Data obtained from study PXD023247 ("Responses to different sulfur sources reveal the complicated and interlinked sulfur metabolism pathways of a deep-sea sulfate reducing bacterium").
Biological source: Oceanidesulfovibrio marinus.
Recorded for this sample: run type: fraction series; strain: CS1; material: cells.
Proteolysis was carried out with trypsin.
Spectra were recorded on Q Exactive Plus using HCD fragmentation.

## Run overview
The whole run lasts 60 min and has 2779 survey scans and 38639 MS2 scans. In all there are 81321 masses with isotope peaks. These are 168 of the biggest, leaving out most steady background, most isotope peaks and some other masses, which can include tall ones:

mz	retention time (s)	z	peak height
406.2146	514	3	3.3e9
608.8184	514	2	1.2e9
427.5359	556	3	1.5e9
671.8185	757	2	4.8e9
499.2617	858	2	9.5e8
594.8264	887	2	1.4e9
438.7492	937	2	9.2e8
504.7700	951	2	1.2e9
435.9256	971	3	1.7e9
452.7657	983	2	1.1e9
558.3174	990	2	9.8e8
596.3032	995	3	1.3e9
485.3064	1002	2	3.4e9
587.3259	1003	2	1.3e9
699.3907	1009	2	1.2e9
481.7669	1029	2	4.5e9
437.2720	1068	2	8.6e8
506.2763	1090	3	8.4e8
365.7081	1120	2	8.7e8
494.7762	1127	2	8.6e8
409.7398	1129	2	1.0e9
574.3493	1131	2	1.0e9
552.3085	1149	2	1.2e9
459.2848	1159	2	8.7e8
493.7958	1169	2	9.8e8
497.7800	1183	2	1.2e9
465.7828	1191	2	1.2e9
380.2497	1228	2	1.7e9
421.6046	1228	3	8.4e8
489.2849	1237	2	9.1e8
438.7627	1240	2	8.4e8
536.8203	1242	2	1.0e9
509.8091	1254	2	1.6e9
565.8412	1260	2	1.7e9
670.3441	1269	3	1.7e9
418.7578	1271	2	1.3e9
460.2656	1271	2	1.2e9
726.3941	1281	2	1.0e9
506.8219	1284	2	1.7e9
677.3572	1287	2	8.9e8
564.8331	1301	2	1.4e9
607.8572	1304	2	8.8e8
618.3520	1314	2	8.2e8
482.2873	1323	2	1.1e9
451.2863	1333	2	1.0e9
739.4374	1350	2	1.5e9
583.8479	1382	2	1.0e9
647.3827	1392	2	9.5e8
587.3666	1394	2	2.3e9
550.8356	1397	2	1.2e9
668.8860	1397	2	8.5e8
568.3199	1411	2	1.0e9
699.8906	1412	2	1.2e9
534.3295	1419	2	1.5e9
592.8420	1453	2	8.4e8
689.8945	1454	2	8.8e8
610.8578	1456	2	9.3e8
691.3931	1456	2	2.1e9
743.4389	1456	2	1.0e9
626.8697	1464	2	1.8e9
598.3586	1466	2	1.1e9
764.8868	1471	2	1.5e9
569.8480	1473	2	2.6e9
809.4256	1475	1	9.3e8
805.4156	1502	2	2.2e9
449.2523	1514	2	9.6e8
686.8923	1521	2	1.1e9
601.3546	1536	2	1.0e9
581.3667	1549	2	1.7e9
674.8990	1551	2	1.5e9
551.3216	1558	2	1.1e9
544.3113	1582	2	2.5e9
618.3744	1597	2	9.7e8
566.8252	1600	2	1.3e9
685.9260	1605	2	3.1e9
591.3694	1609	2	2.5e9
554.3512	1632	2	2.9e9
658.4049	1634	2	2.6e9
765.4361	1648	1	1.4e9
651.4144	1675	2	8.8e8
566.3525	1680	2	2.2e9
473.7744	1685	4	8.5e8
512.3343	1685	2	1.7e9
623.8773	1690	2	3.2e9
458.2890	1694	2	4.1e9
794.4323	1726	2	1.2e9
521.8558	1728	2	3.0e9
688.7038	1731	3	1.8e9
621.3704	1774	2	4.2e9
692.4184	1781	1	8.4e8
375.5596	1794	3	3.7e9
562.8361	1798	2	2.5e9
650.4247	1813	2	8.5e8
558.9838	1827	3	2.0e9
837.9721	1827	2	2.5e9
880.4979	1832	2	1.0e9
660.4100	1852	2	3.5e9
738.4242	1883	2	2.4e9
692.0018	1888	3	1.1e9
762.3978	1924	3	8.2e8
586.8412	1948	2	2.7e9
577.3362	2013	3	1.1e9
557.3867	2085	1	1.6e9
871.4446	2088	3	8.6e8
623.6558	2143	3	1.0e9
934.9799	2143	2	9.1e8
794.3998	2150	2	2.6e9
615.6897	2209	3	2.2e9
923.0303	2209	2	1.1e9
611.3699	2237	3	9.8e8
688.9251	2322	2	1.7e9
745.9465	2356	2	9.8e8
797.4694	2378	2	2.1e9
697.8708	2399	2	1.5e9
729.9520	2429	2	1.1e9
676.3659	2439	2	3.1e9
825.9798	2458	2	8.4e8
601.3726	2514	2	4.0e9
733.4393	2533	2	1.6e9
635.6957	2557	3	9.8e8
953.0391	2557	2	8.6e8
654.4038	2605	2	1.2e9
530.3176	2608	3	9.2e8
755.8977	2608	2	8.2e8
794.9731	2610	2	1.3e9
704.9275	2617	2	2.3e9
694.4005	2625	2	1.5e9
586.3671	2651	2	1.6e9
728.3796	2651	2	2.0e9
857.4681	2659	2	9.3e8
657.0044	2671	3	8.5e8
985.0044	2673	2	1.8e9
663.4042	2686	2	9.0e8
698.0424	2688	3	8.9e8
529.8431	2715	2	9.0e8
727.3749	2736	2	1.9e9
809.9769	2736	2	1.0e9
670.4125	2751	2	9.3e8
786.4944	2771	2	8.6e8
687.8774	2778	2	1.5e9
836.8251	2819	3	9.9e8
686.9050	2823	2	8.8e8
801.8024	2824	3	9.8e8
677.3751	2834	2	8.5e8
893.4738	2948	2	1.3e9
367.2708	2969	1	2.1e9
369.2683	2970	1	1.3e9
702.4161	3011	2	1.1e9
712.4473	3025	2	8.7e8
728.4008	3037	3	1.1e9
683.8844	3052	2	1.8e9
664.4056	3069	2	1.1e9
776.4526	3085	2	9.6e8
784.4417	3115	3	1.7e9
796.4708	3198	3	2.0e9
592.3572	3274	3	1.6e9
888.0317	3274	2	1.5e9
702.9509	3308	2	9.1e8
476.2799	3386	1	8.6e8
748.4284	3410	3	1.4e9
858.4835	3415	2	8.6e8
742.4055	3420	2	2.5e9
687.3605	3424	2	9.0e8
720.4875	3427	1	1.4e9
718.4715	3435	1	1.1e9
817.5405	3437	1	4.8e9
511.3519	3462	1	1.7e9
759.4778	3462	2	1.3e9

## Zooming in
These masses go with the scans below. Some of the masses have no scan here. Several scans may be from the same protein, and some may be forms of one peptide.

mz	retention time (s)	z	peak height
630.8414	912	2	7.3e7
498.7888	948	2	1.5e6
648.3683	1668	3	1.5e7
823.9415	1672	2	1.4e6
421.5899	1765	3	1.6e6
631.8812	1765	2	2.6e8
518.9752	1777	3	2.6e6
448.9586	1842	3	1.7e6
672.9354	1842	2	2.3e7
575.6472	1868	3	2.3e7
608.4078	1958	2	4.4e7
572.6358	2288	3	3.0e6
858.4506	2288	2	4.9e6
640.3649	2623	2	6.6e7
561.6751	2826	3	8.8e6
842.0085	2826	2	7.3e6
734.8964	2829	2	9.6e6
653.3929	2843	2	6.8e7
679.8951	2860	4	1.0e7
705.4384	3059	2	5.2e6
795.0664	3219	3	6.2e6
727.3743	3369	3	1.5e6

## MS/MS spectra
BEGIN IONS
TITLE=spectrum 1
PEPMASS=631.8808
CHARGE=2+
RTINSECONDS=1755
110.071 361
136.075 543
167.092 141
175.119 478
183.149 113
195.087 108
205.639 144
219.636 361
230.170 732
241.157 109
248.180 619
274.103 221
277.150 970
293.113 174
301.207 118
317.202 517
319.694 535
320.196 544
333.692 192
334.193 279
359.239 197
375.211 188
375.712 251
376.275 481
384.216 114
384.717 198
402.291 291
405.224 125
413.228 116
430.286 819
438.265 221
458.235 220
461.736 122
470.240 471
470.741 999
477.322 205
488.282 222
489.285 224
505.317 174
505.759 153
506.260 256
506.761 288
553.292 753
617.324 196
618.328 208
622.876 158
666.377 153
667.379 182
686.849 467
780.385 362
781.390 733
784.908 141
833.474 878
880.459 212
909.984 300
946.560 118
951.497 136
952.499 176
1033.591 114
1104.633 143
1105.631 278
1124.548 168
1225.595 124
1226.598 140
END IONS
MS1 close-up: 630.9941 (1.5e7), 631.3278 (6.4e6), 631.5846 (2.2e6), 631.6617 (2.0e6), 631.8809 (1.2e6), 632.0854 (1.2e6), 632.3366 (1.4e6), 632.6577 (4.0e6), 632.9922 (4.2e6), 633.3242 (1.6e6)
Candidate: [+229.1629]-SLPC[+57.0215]VTK[+229.1629]
Posterior probability: 0.95
Annotation:
833.47,y5
430.29,b2
230.17,cleaved tag
317.20,b1
376.28,y1
402.29,a2
477.32,y2
622.88,precursor-H2O^2
946.56,y6
Probable second peptide in the scan: [+229.1629]-AHDITGDAVYEEALR [z=3] - y1 175.12, y3 359.24, b2 438.27, y4 488.28, b3 553.29, y5 617.32, b4 666.38, y6 780.39

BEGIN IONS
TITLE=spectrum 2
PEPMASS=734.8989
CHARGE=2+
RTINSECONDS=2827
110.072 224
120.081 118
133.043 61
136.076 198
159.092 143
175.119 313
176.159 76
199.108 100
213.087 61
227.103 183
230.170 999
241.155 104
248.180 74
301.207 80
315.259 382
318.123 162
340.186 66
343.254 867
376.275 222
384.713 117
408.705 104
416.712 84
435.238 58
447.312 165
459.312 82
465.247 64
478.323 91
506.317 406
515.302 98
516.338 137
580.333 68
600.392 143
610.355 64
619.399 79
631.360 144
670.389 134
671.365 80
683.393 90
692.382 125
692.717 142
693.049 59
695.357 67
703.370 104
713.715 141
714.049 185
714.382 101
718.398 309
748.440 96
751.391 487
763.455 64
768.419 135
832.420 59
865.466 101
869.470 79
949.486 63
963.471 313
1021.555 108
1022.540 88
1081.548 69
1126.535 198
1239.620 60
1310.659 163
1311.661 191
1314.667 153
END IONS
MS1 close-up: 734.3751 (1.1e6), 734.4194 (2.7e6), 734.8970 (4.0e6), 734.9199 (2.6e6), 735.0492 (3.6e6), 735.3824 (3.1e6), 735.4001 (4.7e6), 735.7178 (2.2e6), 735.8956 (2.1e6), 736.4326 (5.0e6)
Candidate: [+229.1629]-LYPDFVGLC[+57.0215]R
Posterior probability: 0.99
Annotation:
230.17,cleaved tag
343.25,b1
751.39,y6
506.32,b2
315.26,a1
963.47,y8
175.12,y1
718.40,b4
136.08,imm Y
1126.54,y9
318.12,y2-NH3
120.08,imm F
1021.56,b7
865.47,b5
478.32,a2
133.04,imm C(cam)

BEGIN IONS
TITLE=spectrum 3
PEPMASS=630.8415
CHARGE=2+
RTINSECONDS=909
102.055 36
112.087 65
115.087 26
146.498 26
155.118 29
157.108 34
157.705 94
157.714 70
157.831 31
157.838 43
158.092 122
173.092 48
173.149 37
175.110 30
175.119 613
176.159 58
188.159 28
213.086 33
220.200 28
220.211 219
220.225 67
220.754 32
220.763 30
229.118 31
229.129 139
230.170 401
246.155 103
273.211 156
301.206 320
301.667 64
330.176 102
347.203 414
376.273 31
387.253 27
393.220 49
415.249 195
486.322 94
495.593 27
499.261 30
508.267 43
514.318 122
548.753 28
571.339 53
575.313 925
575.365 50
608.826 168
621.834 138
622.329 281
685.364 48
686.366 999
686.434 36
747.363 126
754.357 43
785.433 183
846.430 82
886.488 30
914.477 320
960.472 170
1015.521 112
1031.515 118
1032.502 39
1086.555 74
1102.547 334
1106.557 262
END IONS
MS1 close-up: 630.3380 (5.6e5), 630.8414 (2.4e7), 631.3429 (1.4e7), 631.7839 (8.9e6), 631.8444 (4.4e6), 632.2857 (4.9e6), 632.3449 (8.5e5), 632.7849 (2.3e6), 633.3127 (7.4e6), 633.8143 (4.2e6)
Candidate: [+229.1629]-ANVGDVETAR
Posterior probability: 0.99
Annotation:
686.37,b5
575.31,y5
175.12,y1
347.20,y3
230.17,cleaved tag
301.21,b1
914.48,b7
622.33,precursor-NH3^2
415.25,b2
785.43,b6
960.47,y9
273.21,a1
229.13,y2-NH3
621.83,precursor-H2O^2
747.36,y7
514.32,b3
158.09,y1-NH3
1015.52,b8
246.16,y2
330.18,y3-NH3
486.32,a3
846.43,y8
1086.56,b9
112.09,imm R-NH3
571.34,b4
173.09,int TA
102.06,imm E
157.11,y1-H2O
229.12,int VE
387.25,a2

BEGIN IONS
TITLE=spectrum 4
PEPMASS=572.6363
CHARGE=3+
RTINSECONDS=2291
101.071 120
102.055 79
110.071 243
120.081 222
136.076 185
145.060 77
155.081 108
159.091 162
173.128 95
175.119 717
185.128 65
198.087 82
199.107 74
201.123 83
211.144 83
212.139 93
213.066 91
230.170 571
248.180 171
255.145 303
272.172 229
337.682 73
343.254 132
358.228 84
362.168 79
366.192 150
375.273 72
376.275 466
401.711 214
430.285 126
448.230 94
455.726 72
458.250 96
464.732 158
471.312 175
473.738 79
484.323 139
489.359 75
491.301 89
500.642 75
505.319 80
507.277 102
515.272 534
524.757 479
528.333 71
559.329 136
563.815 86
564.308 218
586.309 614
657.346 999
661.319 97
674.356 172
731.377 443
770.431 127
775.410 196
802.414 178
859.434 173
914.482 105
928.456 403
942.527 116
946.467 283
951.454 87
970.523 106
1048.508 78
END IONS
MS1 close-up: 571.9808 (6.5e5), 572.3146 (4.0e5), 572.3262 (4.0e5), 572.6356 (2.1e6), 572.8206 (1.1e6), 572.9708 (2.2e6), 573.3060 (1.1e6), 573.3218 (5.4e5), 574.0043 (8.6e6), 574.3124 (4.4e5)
Candidate: [+229.1629]-SLEN[+0.9840]GAGSIAAGWPR
Posterior probability: 0.99
Annotation:
657.35,y6
175.12,y1
586.31,y5
230.17,cleaved tag
515.27,y4
731.38,b5
928.46,b8-H2O
255.15,y2-NH3
946.47,b8
272.17,y2
802.41,b6
859.43,b7
674.36,b4
159.09,imm W
559.33,b3
770.43,y7
430.29,b2
914.48,y9
458.25,y3
173.13,int SI-CO
201.12,int SI
102.06,imm E
145.06,int GS
185.13,int IA

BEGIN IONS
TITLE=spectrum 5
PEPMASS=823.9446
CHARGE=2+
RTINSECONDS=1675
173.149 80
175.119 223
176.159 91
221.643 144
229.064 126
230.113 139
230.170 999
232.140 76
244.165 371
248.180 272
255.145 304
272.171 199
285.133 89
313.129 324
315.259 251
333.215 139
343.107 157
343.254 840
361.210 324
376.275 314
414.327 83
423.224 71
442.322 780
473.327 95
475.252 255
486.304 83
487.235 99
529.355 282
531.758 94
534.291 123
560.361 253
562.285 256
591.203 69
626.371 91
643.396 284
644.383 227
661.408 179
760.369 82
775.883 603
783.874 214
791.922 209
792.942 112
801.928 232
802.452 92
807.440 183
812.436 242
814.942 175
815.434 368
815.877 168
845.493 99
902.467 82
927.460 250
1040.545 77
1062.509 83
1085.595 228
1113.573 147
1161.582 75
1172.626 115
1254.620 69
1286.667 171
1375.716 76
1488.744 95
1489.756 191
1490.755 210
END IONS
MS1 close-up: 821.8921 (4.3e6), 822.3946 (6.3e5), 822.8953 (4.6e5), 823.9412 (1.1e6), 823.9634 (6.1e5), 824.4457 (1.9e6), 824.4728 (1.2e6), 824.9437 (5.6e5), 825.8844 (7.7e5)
Candidate: [+229.1629]-MNSPTSSGAVTLPR
Posterior probability: 0.99
Annotation:
230.17,cleaved tag
815.43,precursor-NH3^2
361.21,b1
255.15,y2-NH3
562.29,b3
475.25,b2
1085.60,y11
175.12,y1
272.17,y2
814.94,precursor-H2O^2
1286.67,y13
333.22,a1
534.29,a3
1172.63,y12
1062.51,b9
486.30,y4
1375.72,b12
1161.58,b10

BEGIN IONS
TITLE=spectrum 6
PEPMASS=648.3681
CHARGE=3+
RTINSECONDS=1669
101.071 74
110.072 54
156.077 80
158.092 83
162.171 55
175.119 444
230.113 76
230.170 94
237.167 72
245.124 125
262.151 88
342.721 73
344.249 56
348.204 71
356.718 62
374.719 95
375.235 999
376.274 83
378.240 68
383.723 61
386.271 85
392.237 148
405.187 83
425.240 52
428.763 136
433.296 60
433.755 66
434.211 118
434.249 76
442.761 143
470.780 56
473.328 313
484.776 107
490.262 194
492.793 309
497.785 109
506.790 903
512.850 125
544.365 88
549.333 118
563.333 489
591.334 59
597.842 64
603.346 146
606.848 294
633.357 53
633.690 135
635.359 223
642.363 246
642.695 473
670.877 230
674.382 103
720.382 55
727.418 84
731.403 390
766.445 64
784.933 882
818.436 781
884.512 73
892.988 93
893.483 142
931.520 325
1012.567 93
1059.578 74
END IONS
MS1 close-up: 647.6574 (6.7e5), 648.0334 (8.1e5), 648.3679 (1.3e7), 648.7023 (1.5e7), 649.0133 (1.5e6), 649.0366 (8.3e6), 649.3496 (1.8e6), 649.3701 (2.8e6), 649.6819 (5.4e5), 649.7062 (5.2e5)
Candidate: [+229.1629]-RPQTATQLSGALDISR
Posterior probability: 0.99
Annotation:
375.24,y3
506.79,b7^2
784.93,b13^2
818.44,y8
563.33,b8^2
642.70,precursor-NH3^3
175.12,y1
731.40,y7
931.52,y9
606.85,b9^2
642.36,precursor-H2O^3
670.88,b11^2
635.36,b10^2
490.26,y4
392.24,b5^2
603.35,y5
442.76,b6^2
245.12,y2-NH3
497.79,b7-H2O^2
674.38,y6
230.17,cleaved tag
1012.57,b7
262.15,y2
386.27,b1
727.42,b12^2
158.09,y1-NH3
434.25,b6-NH3^2
230.11,int QT
1059.58,y10
101.07,imm Q
884.51,b6
348.20,b4-NH3^2
433.76,b6-H2O^2
597.84,b9-H2O^2
766.45,b5-NH3
356.72,b4^2
383.72,b5-NH3^2

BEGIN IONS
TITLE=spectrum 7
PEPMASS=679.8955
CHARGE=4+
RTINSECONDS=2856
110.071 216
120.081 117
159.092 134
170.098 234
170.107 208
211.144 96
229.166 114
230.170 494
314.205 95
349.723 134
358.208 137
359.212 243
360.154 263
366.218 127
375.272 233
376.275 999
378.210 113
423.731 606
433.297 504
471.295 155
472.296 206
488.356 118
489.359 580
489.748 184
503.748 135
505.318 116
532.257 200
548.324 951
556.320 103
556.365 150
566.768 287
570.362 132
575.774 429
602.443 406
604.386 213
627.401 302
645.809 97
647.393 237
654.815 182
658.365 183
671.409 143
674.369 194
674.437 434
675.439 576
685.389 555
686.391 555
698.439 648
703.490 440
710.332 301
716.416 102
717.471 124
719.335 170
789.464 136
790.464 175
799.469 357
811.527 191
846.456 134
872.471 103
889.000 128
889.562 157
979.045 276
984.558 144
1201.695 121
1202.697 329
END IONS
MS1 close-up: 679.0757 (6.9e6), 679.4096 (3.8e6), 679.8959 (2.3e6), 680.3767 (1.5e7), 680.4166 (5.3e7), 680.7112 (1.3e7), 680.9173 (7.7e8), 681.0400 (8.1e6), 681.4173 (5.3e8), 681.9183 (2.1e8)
Candidate: no peptide assigned

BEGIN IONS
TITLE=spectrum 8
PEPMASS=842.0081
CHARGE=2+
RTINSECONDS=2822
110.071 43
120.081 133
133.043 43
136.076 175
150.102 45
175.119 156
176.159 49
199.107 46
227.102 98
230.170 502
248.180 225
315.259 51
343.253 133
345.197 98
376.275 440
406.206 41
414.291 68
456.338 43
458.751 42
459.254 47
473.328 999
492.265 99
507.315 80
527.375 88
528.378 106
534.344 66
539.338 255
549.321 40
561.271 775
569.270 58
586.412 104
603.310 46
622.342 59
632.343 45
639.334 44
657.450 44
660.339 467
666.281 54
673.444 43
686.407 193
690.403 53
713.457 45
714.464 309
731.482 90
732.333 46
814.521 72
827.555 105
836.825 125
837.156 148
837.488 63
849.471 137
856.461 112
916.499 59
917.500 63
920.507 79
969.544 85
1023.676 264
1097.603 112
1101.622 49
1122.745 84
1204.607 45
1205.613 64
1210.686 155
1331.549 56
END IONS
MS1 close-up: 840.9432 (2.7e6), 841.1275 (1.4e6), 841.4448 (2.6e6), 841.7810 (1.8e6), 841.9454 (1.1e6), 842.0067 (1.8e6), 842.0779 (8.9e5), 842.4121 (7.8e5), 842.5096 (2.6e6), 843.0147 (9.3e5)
Candidate: [+229.1629]-DTDVPVLGALPK[+229.1629]
Posterior probability: 0.99
Annotation:
473.33,y2
561.27,b3
230.17,cleaved tag
660.34,b4
376.28,y1
714.46,y5
1023.68,y8
1210.69,b10
1097.60,b9
856.46,b6
827.56,y6
586.41,y3
345.20,b1
969.54,b7
1122.75,y9
632.34,a4
657.45,y4

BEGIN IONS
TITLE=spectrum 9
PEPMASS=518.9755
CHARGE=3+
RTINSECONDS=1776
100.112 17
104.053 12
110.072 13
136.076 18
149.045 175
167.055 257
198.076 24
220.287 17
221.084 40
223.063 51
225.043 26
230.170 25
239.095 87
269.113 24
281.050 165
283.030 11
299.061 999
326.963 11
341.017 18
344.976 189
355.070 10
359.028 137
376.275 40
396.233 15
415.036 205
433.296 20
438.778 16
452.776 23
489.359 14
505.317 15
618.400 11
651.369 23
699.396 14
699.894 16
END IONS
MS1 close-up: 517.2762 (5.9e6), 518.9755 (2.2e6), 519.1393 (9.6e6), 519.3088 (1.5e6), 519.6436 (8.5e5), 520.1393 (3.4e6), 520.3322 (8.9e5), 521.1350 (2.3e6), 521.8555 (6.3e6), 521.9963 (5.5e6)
Candidate: [+229.1629]-REIYLMSGK[+229.1629]
Posterior probability: 0.90
Annotation:
376.28,y1
230.17,cleaved tag
452.78,b5^2
651.37,y4
433.30,y2
136.08,imm Y
396.23,b4^2
104.05,imm M

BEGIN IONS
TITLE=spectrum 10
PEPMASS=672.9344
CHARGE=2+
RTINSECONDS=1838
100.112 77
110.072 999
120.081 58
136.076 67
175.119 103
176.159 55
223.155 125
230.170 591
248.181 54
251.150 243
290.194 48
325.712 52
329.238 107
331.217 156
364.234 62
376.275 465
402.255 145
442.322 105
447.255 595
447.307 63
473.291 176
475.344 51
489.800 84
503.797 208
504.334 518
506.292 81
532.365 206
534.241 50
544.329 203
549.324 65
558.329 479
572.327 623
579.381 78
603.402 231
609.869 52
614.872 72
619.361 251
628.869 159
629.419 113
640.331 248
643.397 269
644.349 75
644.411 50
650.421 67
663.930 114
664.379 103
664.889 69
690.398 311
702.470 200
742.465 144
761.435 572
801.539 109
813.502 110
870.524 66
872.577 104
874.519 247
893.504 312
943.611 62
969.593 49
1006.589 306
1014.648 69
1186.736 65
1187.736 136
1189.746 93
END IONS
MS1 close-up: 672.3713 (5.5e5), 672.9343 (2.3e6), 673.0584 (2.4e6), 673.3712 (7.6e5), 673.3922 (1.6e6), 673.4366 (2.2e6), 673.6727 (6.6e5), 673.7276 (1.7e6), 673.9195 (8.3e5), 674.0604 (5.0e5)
Candidate: [+229.1629]-TAAAVVAGVK[+229.1629]
Posterior probability: 0.99
Annotation:
230.17,cleaved tag
376.28,y1
643.40,b5
603.40,y4
532.37,y3
544.33,b4
702.47,y5
473.29,b3
331.22,b1
402.26,b2
742.47,b6
663.93,precursor-H2O^2
813.50,b7
801.54,y6
872.58,y7
1014.65,y9
870.52,b8
943.61,y8
475.34,y2
969.59,b9

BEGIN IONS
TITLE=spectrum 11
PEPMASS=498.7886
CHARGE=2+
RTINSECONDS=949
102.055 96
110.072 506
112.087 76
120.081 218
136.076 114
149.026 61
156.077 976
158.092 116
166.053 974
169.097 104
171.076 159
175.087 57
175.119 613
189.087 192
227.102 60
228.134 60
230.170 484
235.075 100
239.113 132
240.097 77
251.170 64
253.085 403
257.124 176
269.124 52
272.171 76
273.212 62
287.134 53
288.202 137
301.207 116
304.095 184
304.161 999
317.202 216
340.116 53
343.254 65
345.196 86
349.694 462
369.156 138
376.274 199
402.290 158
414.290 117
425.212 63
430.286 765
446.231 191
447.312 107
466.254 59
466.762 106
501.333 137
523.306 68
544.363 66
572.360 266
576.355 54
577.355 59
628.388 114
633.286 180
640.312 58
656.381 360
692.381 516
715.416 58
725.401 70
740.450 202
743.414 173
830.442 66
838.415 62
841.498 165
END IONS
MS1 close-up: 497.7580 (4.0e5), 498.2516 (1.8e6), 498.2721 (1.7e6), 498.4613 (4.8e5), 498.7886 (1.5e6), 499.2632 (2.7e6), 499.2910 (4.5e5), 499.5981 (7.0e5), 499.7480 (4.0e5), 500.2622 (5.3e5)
Candidate: [+229.1629]-LGTAPATH
Posterior probability: 0.98
Annotation:
156.08,y1
110.07,imm H
230.17,cleaved tag
572.36,b4
740.45,b6
257.12,y2
841.50,b7
239.11,y2-H2O
544.36,a4
343.25,b1
425.21,y4

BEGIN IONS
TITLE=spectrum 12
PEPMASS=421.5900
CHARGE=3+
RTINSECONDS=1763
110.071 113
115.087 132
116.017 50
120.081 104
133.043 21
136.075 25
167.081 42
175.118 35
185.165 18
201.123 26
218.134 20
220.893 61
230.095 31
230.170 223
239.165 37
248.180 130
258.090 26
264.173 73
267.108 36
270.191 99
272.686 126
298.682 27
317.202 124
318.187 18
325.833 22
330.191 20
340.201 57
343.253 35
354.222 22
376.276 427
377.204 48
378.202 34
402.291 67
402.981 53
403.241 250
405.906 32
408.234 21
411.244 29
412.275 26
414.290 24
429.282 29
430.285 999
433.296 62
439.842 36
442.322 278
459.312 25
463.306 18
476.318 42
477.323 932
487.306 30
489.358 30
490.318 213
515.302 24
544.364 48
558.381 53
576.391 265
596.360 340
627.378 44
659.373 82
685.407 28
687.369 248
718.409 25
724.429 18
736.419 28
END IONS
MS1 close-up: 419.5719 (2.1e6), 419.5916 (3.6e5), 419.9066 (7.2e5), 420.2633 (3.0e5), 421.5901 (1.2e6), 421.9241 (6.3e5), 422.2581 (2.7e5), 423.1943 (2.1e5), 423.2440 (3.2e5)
The same neutral mass as scan 1, at another charge and at about the same time. Recurring here: scan 1's b1, b2, y1 and y2.
Candidate: [+229.1629]-SLPC[+57.0215]VTK[+229.1629]
Posterior probability: 0.99
Annotation:
430.29,b2
477.32,y2
376.28,y1
576.39,y3
687.37,b4
230.17,cleaved tag
317.20,b1
659.37,a4
402.29,a2
558.38,y3-H2O
239.17,y2^2
230.10,int PC[+57.0215]-CO
736.42,y4
201.12,int VT
258.09,int PC[+57.0215]
412.28,b2-H2O
459.31,y2-H2O
718.41,y4-H2O
133.04,imm C(cam)
408.23,y5-H2O^2

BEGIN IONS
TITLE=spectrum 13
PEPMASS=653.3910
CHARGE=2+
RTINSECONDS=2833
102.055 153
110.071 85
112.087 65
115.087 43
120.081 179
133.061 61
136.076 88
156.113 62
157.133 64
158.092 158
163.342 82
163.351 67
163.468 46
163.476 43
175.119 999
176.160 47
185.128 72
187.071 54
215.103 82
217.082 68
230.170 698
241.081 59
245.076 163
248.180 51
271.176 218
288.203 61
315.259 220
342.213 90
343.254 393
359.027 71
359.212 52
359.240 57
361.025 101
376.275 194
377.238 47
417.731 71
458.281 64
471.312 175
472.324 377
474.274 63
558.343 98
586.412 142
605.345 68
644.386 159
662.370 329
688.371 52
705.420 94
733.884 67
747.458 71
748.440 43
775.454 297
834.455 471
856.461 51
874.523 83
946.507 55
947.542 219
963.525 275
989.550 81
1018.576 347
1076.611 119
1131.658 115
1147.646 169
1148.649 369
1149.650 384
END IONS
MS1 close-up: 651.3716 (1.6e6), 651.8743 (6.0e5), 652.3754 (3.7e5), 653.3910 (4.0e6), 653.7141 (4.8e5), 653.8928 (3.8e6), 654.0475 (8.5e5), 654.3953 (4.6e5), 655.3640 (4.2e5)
Candidate: [+229.1629]-LQSFELALR
Posterior probability: 0.99
Annotation:
175.12,y1
230.17,cleaved tag
834.46,b5
343.25,b1
472.32,y4
1018.58,b7
963.53,y8
315.26,a1
947.54,b6
271.18,y2-NH3
120.08,imm F
471.31,b2
644.39,precursor-H2O^2
158.09,y1-NH3
102.06,imm E
1131.66,b8
558.34,b3
705.42,b4
342.21,y3-NH3
185.13,int LA
112.09,imm R-NH3
157.13,int LA-CO
288.20,y2
359.24,y3
946.51,y8-NH3
748.44,y6

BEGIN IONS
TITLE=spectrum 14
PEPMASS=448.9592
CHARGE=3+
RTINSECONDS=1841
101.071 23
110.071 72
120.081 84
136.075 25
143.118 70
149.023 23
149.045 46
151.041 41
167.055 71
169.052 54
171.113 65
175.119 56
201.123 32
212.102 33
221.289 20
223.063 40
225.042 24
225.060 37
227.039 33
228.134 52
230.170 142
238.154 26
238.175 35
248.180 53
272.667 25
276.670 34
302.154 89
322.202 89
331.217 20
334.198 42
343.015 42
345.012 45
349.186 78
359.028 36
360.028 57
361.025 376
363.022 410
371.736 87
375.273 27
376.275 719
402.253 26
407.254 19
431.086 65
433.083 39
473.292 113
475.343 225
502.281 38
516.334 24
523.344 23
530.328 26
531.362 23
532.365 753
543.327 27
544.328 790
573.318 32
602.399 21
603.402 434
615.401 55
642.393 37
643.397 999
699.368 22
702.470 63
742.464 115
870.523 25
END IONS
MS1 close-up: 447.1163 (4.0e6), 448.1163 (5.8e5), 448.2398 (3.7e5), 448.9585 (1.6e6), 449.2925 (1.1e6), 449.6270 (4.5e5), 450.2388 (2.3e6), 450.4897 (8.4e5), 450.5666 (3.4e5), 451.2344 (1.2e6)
Same neutral mass as scan 10, in a different charge state and at about the same time. Recurring here: that scan's b5, b6, b8, y1, y2, y3, y4 and y5.
Candidate: [+229.1629]-TAAAVVAGVK[+229.1629]
Posterior probability: 0.99
Annotation:
643.40,b5
544.33,b4
532.37,y3
376.28,y1
603.40,y4
475.34,y2
230.17,cleaved tag
742.46,b6
473.29,b3
143.12,int AV-CO
171.11,int AV
702.47,y5
615.40,a5
228.13,int VAG
238.18,y2^2
402.25,b2
870.52,b8
516.33,a4
331.22,b1

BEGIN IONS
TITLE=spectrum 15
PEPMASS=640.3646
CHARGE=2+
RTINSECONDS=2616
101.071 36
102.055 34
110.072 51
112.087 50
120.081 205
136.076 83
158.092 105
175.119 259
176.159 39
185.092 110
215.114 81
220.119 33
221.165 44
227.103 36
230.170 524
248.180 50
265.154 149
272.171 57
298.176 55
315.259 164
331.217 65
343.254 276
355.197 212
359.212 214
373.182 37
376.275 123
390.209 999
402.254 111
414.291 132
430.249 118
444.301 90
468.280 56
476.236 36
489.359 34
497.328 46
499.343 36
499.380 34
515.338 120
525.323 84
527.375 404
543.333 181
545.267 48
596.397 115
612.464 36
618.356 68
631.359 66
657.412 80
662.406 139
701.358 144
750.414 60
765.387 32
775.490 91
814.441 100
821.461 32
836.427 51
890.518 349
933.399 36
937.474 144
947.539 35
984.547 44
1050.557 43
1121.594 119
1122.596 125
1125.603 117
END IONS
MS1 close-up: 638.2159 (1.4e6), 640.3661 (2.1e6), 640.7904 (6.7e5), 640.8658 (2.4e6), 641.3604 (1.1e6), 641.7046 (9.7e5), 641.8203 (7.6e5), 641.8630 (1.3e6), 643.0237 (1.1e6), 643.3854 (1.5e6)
Candidate: [+229.1629]-LTAFLDGTGR
Posterior probability: 0.99
Annotation:
390.21,y4
230.17,cleaved tag
890.52,b6
343.25,b1
175.12,y1
120.08,imm F
315.26,a1
937.47,y9
662.41,b4
515.34,b3
158.09,y1-NH3
775.49,b5
444.30,b2
215.11,y2-NH3
631.36,precursor-H2O^2
836.43,y8
112.09,imm R-NH3
497.33,b3-H2O
373.18,y4-NH3
947.54,b7
765.39,y7

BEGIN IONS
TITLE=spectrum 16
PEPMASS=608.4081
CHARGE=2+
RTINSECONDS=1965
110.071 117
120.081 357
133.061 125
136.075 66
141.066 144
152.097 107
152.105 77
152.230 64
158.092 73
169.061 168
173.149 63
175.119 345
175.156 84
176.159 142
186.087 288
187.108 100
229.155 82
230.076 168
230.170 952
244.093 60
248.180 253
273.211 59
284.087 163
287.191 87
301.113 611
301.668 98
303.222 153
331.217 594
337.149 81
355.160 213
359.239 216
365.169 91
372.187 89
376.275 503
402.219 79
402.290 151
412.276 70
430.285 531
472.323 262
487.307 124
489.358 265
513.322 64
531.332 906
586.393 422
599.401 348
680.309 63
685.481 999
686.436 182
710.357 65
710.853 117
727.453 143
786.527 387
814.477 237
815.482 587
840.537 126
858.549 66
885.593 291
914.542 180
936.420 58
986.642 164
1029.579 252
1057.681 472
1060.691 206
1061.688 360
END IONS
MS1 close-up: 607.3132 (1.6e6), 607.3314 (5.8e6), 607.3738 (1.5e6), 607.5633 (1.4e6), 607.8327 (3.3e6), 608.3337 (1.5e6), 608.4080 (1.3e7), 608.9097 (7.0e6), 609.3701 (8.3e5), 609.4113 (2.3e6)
Candidate: [+229.1629]-TVTPVLK[+229.1629]
Posterior probability: 0.98
Annotation:
685.48,y4
230.17,cleaved tag
531.33,b3
331.22,b1
430.29,b2
376.28,y1
786.53,y5
599.40,precursor-H2O^2
885.59,y6
489.36,y2
303.22,a1
402.29,a2
727.45,b5
840.54,b6
412.28,b2-H2O
513.32,b3-H2O

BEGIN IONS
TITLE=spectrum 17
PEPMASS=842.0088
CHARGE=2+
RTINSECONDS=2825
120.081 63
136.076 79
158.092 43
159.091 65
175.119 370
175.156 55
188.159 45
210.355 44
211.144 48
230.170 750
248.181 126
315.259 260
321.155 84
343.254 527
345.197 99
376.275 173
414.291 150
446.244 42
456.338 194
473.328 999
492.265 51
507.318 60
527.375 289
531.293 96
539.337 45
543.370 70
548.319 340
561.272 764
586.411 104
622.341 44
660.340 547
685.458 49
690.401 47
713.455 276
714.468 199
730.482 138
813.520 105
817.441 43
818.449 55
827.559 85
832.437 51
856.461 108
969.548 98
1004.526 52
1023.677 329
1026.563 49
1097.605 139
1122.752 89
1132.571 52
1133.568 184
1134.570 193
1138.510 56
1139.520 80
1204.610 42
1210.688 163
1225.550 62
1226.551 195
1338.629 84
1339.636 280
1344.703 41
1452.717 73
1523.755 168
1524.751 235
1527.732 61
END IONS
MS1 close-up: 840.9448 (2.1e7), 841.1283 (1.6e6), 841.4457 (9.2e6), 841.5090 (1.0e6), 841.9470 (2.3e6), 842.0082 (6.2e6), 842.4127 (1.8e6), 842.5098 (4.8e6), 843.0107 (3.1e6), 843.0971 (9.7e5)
Same precursor as scan 8 and at about the same time. Shared peaks include scan 8's b10, y1, y2, y3, y5, y6, y8 and y9.
Candidate: [+229.1629]-DTDVPVLGALPK[+229.1629]
Posterior probability: 0.99
Annotation:
473.33,y2
561.27,b3
230.17,cleaved tag
660.34,b4
1023.68,y8
714.47,y5
376.28,y1
1210.69,b10
1097.61,b9
856.46,b6
586.41,y3
345.20,b1
969.55,b7
1122.75,y9
827.56,y6
1026.56,b8
446.24,b2

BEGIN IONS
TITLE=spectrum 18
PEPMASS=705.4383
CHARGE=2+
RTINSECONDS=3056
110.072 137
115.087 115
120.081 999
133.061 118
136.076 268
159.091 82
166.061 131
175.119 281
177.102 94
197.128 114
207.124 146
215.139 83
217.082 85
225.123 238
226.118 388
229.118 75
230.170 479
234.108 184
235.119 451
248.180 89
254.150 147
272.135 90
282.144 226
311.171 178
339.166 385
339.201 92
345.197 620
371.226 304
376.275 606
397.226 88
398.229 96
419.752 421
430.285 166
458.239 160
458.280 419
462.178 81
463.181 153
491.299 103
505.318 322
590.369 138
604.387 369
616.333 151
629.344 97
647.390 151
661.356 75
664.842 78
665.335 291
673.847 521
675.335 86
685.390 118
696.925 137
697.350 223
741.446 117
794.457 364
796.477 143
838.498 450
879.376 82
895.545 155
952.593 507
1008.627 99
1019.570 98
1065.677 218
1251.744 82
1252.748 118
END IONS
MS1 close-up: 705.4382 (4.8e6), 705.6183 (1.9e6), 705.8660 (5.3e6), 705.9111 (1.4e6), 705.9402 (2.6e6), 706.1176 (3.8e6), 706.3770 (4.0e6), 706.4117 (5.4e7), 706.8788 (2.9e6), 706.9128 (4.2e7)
Candidate: [+229.1629]-DLPLAGVILNR
Posterior probability: 0.99
Annotation:
345.20,b1
952.59,y9
230.17,cleaved tag
458.28,b2
175.12,y1
1065.68,y10
430.29,a2
895.55,b7
796.48,b6
696.93,precursor-NH3^2
1008.63,b8
339.20,int PLAG
272.14,y2-NH3

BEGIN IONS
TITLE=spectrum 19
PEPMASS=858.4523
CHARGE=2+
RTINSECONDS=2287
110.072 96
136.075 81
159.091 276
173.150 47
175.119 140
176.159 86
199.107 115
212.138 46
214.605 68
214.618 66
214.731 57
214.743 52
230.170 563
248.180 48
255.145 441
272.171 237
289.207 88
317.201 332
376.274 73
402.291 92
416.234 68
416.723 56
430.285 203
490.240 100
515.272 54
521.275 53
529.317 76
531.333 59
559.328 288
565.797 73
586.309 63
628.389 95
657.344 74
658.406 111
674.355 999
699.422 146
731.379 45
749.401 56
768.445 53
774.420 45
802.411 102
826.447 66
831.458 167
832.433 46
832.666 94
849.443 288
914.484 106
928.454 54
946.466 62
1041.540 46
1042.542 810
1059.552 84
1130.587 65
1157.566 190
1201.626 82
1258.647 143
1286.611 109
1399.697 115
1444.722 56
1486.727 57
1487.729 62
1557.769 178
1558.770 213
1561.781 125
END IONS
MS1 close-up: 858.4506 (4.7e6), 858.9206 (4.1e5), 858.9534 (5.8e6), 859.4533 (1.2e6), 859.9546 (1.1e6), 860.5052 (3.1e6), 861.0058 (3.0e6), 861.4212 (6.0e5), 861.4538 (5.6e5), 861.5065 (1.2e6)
The same neutral mass as scan 4, in a different charge state and at about the same time. The peaks in common include scan 4's b6, b8, y1, y2, y4, y5, y6 and y9.
Candidate: [+229.1629]-SLEN[+0.9840]GAGSIAAGWPR
Posterior probability: 0.99
Annotation:
674.36,b4
1042.54,y11
230.17,cleaved tag
255.15,y2-NH3
317.20,b1
849.44,precursor-H2O^2
559.33,b3
159.09,imm W
272.17,y2
430.29,b2
1157.57,y12
1258.65,b12
175.12,y1
1399.70,y14
1286.61,y13
914.48,y9
802.41,b6
402.29,a2
289.21,a1
1059.55,b9
1201.63,b11
657.34,y6
1130.59,b10
586.31,y5
946.47,b8
531.33,a3
1444.72,b13
515.27,y4
928.45,b8-H2O
1041.54,b9-H2O
774.42,a6
731.38,b5

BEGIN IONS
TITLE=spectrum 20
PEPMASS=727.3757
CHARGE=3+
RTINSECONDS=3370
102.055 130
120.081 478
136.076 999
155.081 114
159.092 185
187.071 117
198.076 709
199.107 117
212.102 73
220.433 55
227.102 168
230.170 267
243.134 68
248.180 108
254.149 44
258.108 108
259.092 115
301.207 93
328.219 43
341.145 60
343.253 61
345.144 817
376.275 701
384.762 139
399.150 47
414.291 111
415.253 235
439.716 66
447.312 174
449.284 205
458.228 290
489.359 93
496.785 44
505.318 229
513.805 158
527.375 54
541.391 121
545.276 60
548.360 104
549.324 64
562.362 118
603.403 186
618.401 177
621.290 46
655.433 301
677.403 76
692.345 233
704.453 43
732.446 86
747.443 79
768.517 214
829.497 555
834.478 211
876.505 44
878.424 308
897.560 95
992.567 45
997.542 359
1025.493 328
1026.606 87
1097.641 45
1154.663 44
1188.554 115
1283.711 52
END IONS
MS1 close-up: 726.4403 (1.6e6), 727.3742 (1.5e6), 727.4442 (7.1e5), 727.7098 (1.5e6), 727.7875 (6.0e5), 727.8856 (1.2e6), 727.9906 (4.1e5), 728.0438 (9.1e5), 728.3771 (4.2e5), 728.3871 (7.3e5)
Candidate: [+229.1629]-DEAFWFYYPENLK[+229.1629]
Posterior probability: 0.99
Annotation:
136.08,imm Y
376.28,y1
829.50,y5
120.08,imm F
1025.49,b6
878.42,b5
230.17,cleaved tag
415.25,y5^2
692.35,b4
603.40,y3
159.09,imm W
102.06,imm E
1188.55,b7
489.36,y2
732.45,y4
341.15,int PEN
545.28,b3
992.57,y6
496.79,y6^2

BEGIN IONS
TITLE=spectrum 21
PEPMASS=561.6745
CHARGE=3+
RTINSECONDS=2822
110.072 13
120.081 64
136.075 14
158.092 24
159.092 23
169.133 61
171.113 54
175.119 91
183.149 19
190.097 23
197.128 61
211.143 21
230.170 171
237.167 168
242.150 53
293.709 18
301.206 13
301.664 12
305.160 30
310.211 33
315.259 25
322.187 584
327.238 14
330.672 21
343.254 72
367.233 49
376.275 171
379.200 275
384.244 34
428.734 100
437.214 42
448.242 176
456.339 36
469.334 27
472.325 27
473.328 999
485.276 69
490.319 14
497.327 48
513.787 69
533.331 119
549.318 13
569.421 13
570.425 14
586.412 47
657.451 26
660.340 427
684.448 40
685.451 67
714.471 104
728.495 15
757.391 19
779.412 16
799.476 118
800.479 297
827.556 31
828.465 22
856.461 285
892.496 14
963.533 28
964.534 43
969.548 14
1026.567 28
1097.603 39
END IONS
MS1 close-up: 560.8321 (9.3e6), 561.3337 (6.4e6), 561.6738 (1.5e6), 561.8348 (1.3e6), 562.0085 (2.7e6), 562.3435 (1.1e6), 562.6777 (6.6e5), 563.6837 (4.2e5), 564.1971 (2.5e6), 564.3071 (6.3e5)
The same neutral mass as scan 8, in a different charge state and at about the same time. The peaks in common include scan 8's b7, b9, y1, y2, y3, y4, y5 and y6.
Candidate: [+229.1629]-DTDVPVLGALPK[+229.1629]
Posterior probability: 0.99
Annotation:
473.33,y2
660.34,b4
856.46,b6
376.28,y1
230.17,cleaved tag
237.17,y2^2
714.47,y5
169.13,int VP-CO
197.13,int VP
171.11,int LG
242.15,int LGA
367.23,int PVLG
586.41,y3
1097.60,b9
310.21,int PVL
827.56,y6
1026.57,b8
657.45,y4
828.47,a6
211.14,int LP
757.39,b5
183.15,int LP-CO
293.71,y3^2
969.55,b7

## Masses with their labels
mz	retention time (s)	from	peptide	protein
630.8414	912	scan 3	[+229.1629]-ANVGDVETAR	Radical SAM protein (A0ABX6NAA5)
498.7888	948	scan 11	[+229.1629]-LGTAPATH	Radical SAM protein (A0ABX6NIX3)
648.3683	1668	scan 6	[+229.1629]-RPQTATQLSGALDISR	Radical SAM protein (A0ABX6NIX3)
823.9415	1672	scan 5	[+229.1629]-MNSPTSSGAVTLPR	cbiA
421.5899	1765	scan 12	[+229.1629]-SLPC[+57.0215]VTK[+229.1629]	Pyruvoyl-dependent arginine decarboxylase AaxB (A0A6P1ZHC0)
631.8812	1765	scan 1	[+229.1629]-SLPC[+57.0215]VTK[+229.1629]	Pyruvoyl-dependent arginine decarboxylase AaxB (A0A6P1ZHC0)
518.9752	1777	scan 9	[+229.1629]-REIYLMSGK[+229.1629]	Pyruvoyl-dependent arginine decarboxylase AaxB (A0A6P1ZHC0)
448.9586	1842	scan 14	[+229.1629]-TAAAVVAGVK[+229.1629]	cbiA
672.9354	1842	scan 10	[+229.1629]-TAAAVVAGVK[+229.1629]	cbiA
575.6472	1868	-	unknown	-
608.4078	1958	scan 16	[+229.1629]-TVTPVLK[+229.1629]	Radical SAM protein (A0ABX6NAA5)
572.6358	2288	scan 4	[+229.1629]-SLEN[+0.9840]GAGSIAAGWPR	Radical SAM protein (A0ABX6NAA5)
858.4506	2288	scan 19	[+229.1629]-SLEN[+0.9840]GAGSIAAGWPR	Radical SAM protein (A0ABX6NAA5)
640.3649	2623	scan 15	[+229.1629]-LTAFLDGTGR	Radical SAM protein (A0ABX6NAA5)
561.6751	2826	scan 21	[+229.1629]-DTDVPVLGALPK[+229.1629]	cbiA
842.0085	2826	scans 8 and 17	[+229.1629]-DTDVPVLGALPK[+229.1629]	cbiA
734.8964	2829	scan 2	[+229.1629]-LYPDFVGLC[+57.0215]R	Radical SAM protein (A0ABX6NAA5)
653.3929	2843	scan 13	[+229.1629]-LQSFELALR	Pyruvoyl-dependent arginine decarboxylase AaxB (A0A6P1ZHC0)
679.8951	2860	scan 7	unknown	-
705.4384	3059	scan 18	[+229.1629]-DLPLAGVILNR	cbiA
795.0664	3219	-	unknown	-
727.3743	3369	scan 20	[+229.1629]-DEAFWFYYPENLK[+229.1629]	cbiA

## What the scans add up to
- Scans 1, 9, 12 and 13: 3 peptides of Pyruvoyl-dependent arginine decarboxylase AaxB (DQK91_08280, A0A6P1ZHC0). These scans cover residues 23-31, 146-154 and 160-166 of its 183 residues.
- Scans 2, 3, 4, 15, 16 and 19: 5 peptides of Radical SAM protein (E8L03_00650, A0ABX6NAA5). These scans cover residues 41-50, 63-72, 282-291, 387-401 and 413-419 of its 422 residues.
- Scans 5, 8, 10, 14, 17, 18, 20 and 21: 5 peptides of Cobyrinate a,c-diamide synthase (cbiA, A0ABX6NJ58). These scans cover residues 1-14, 137-146, 151-161, 178-189 and 266-278 of its 479 residues.
- Scans 6 and 11: 2 peptides of Radical SAM protein (E8L03_17120, A0ABX6NIX3). These scans cover residues 253-260 and 282-297 of its 329 residues.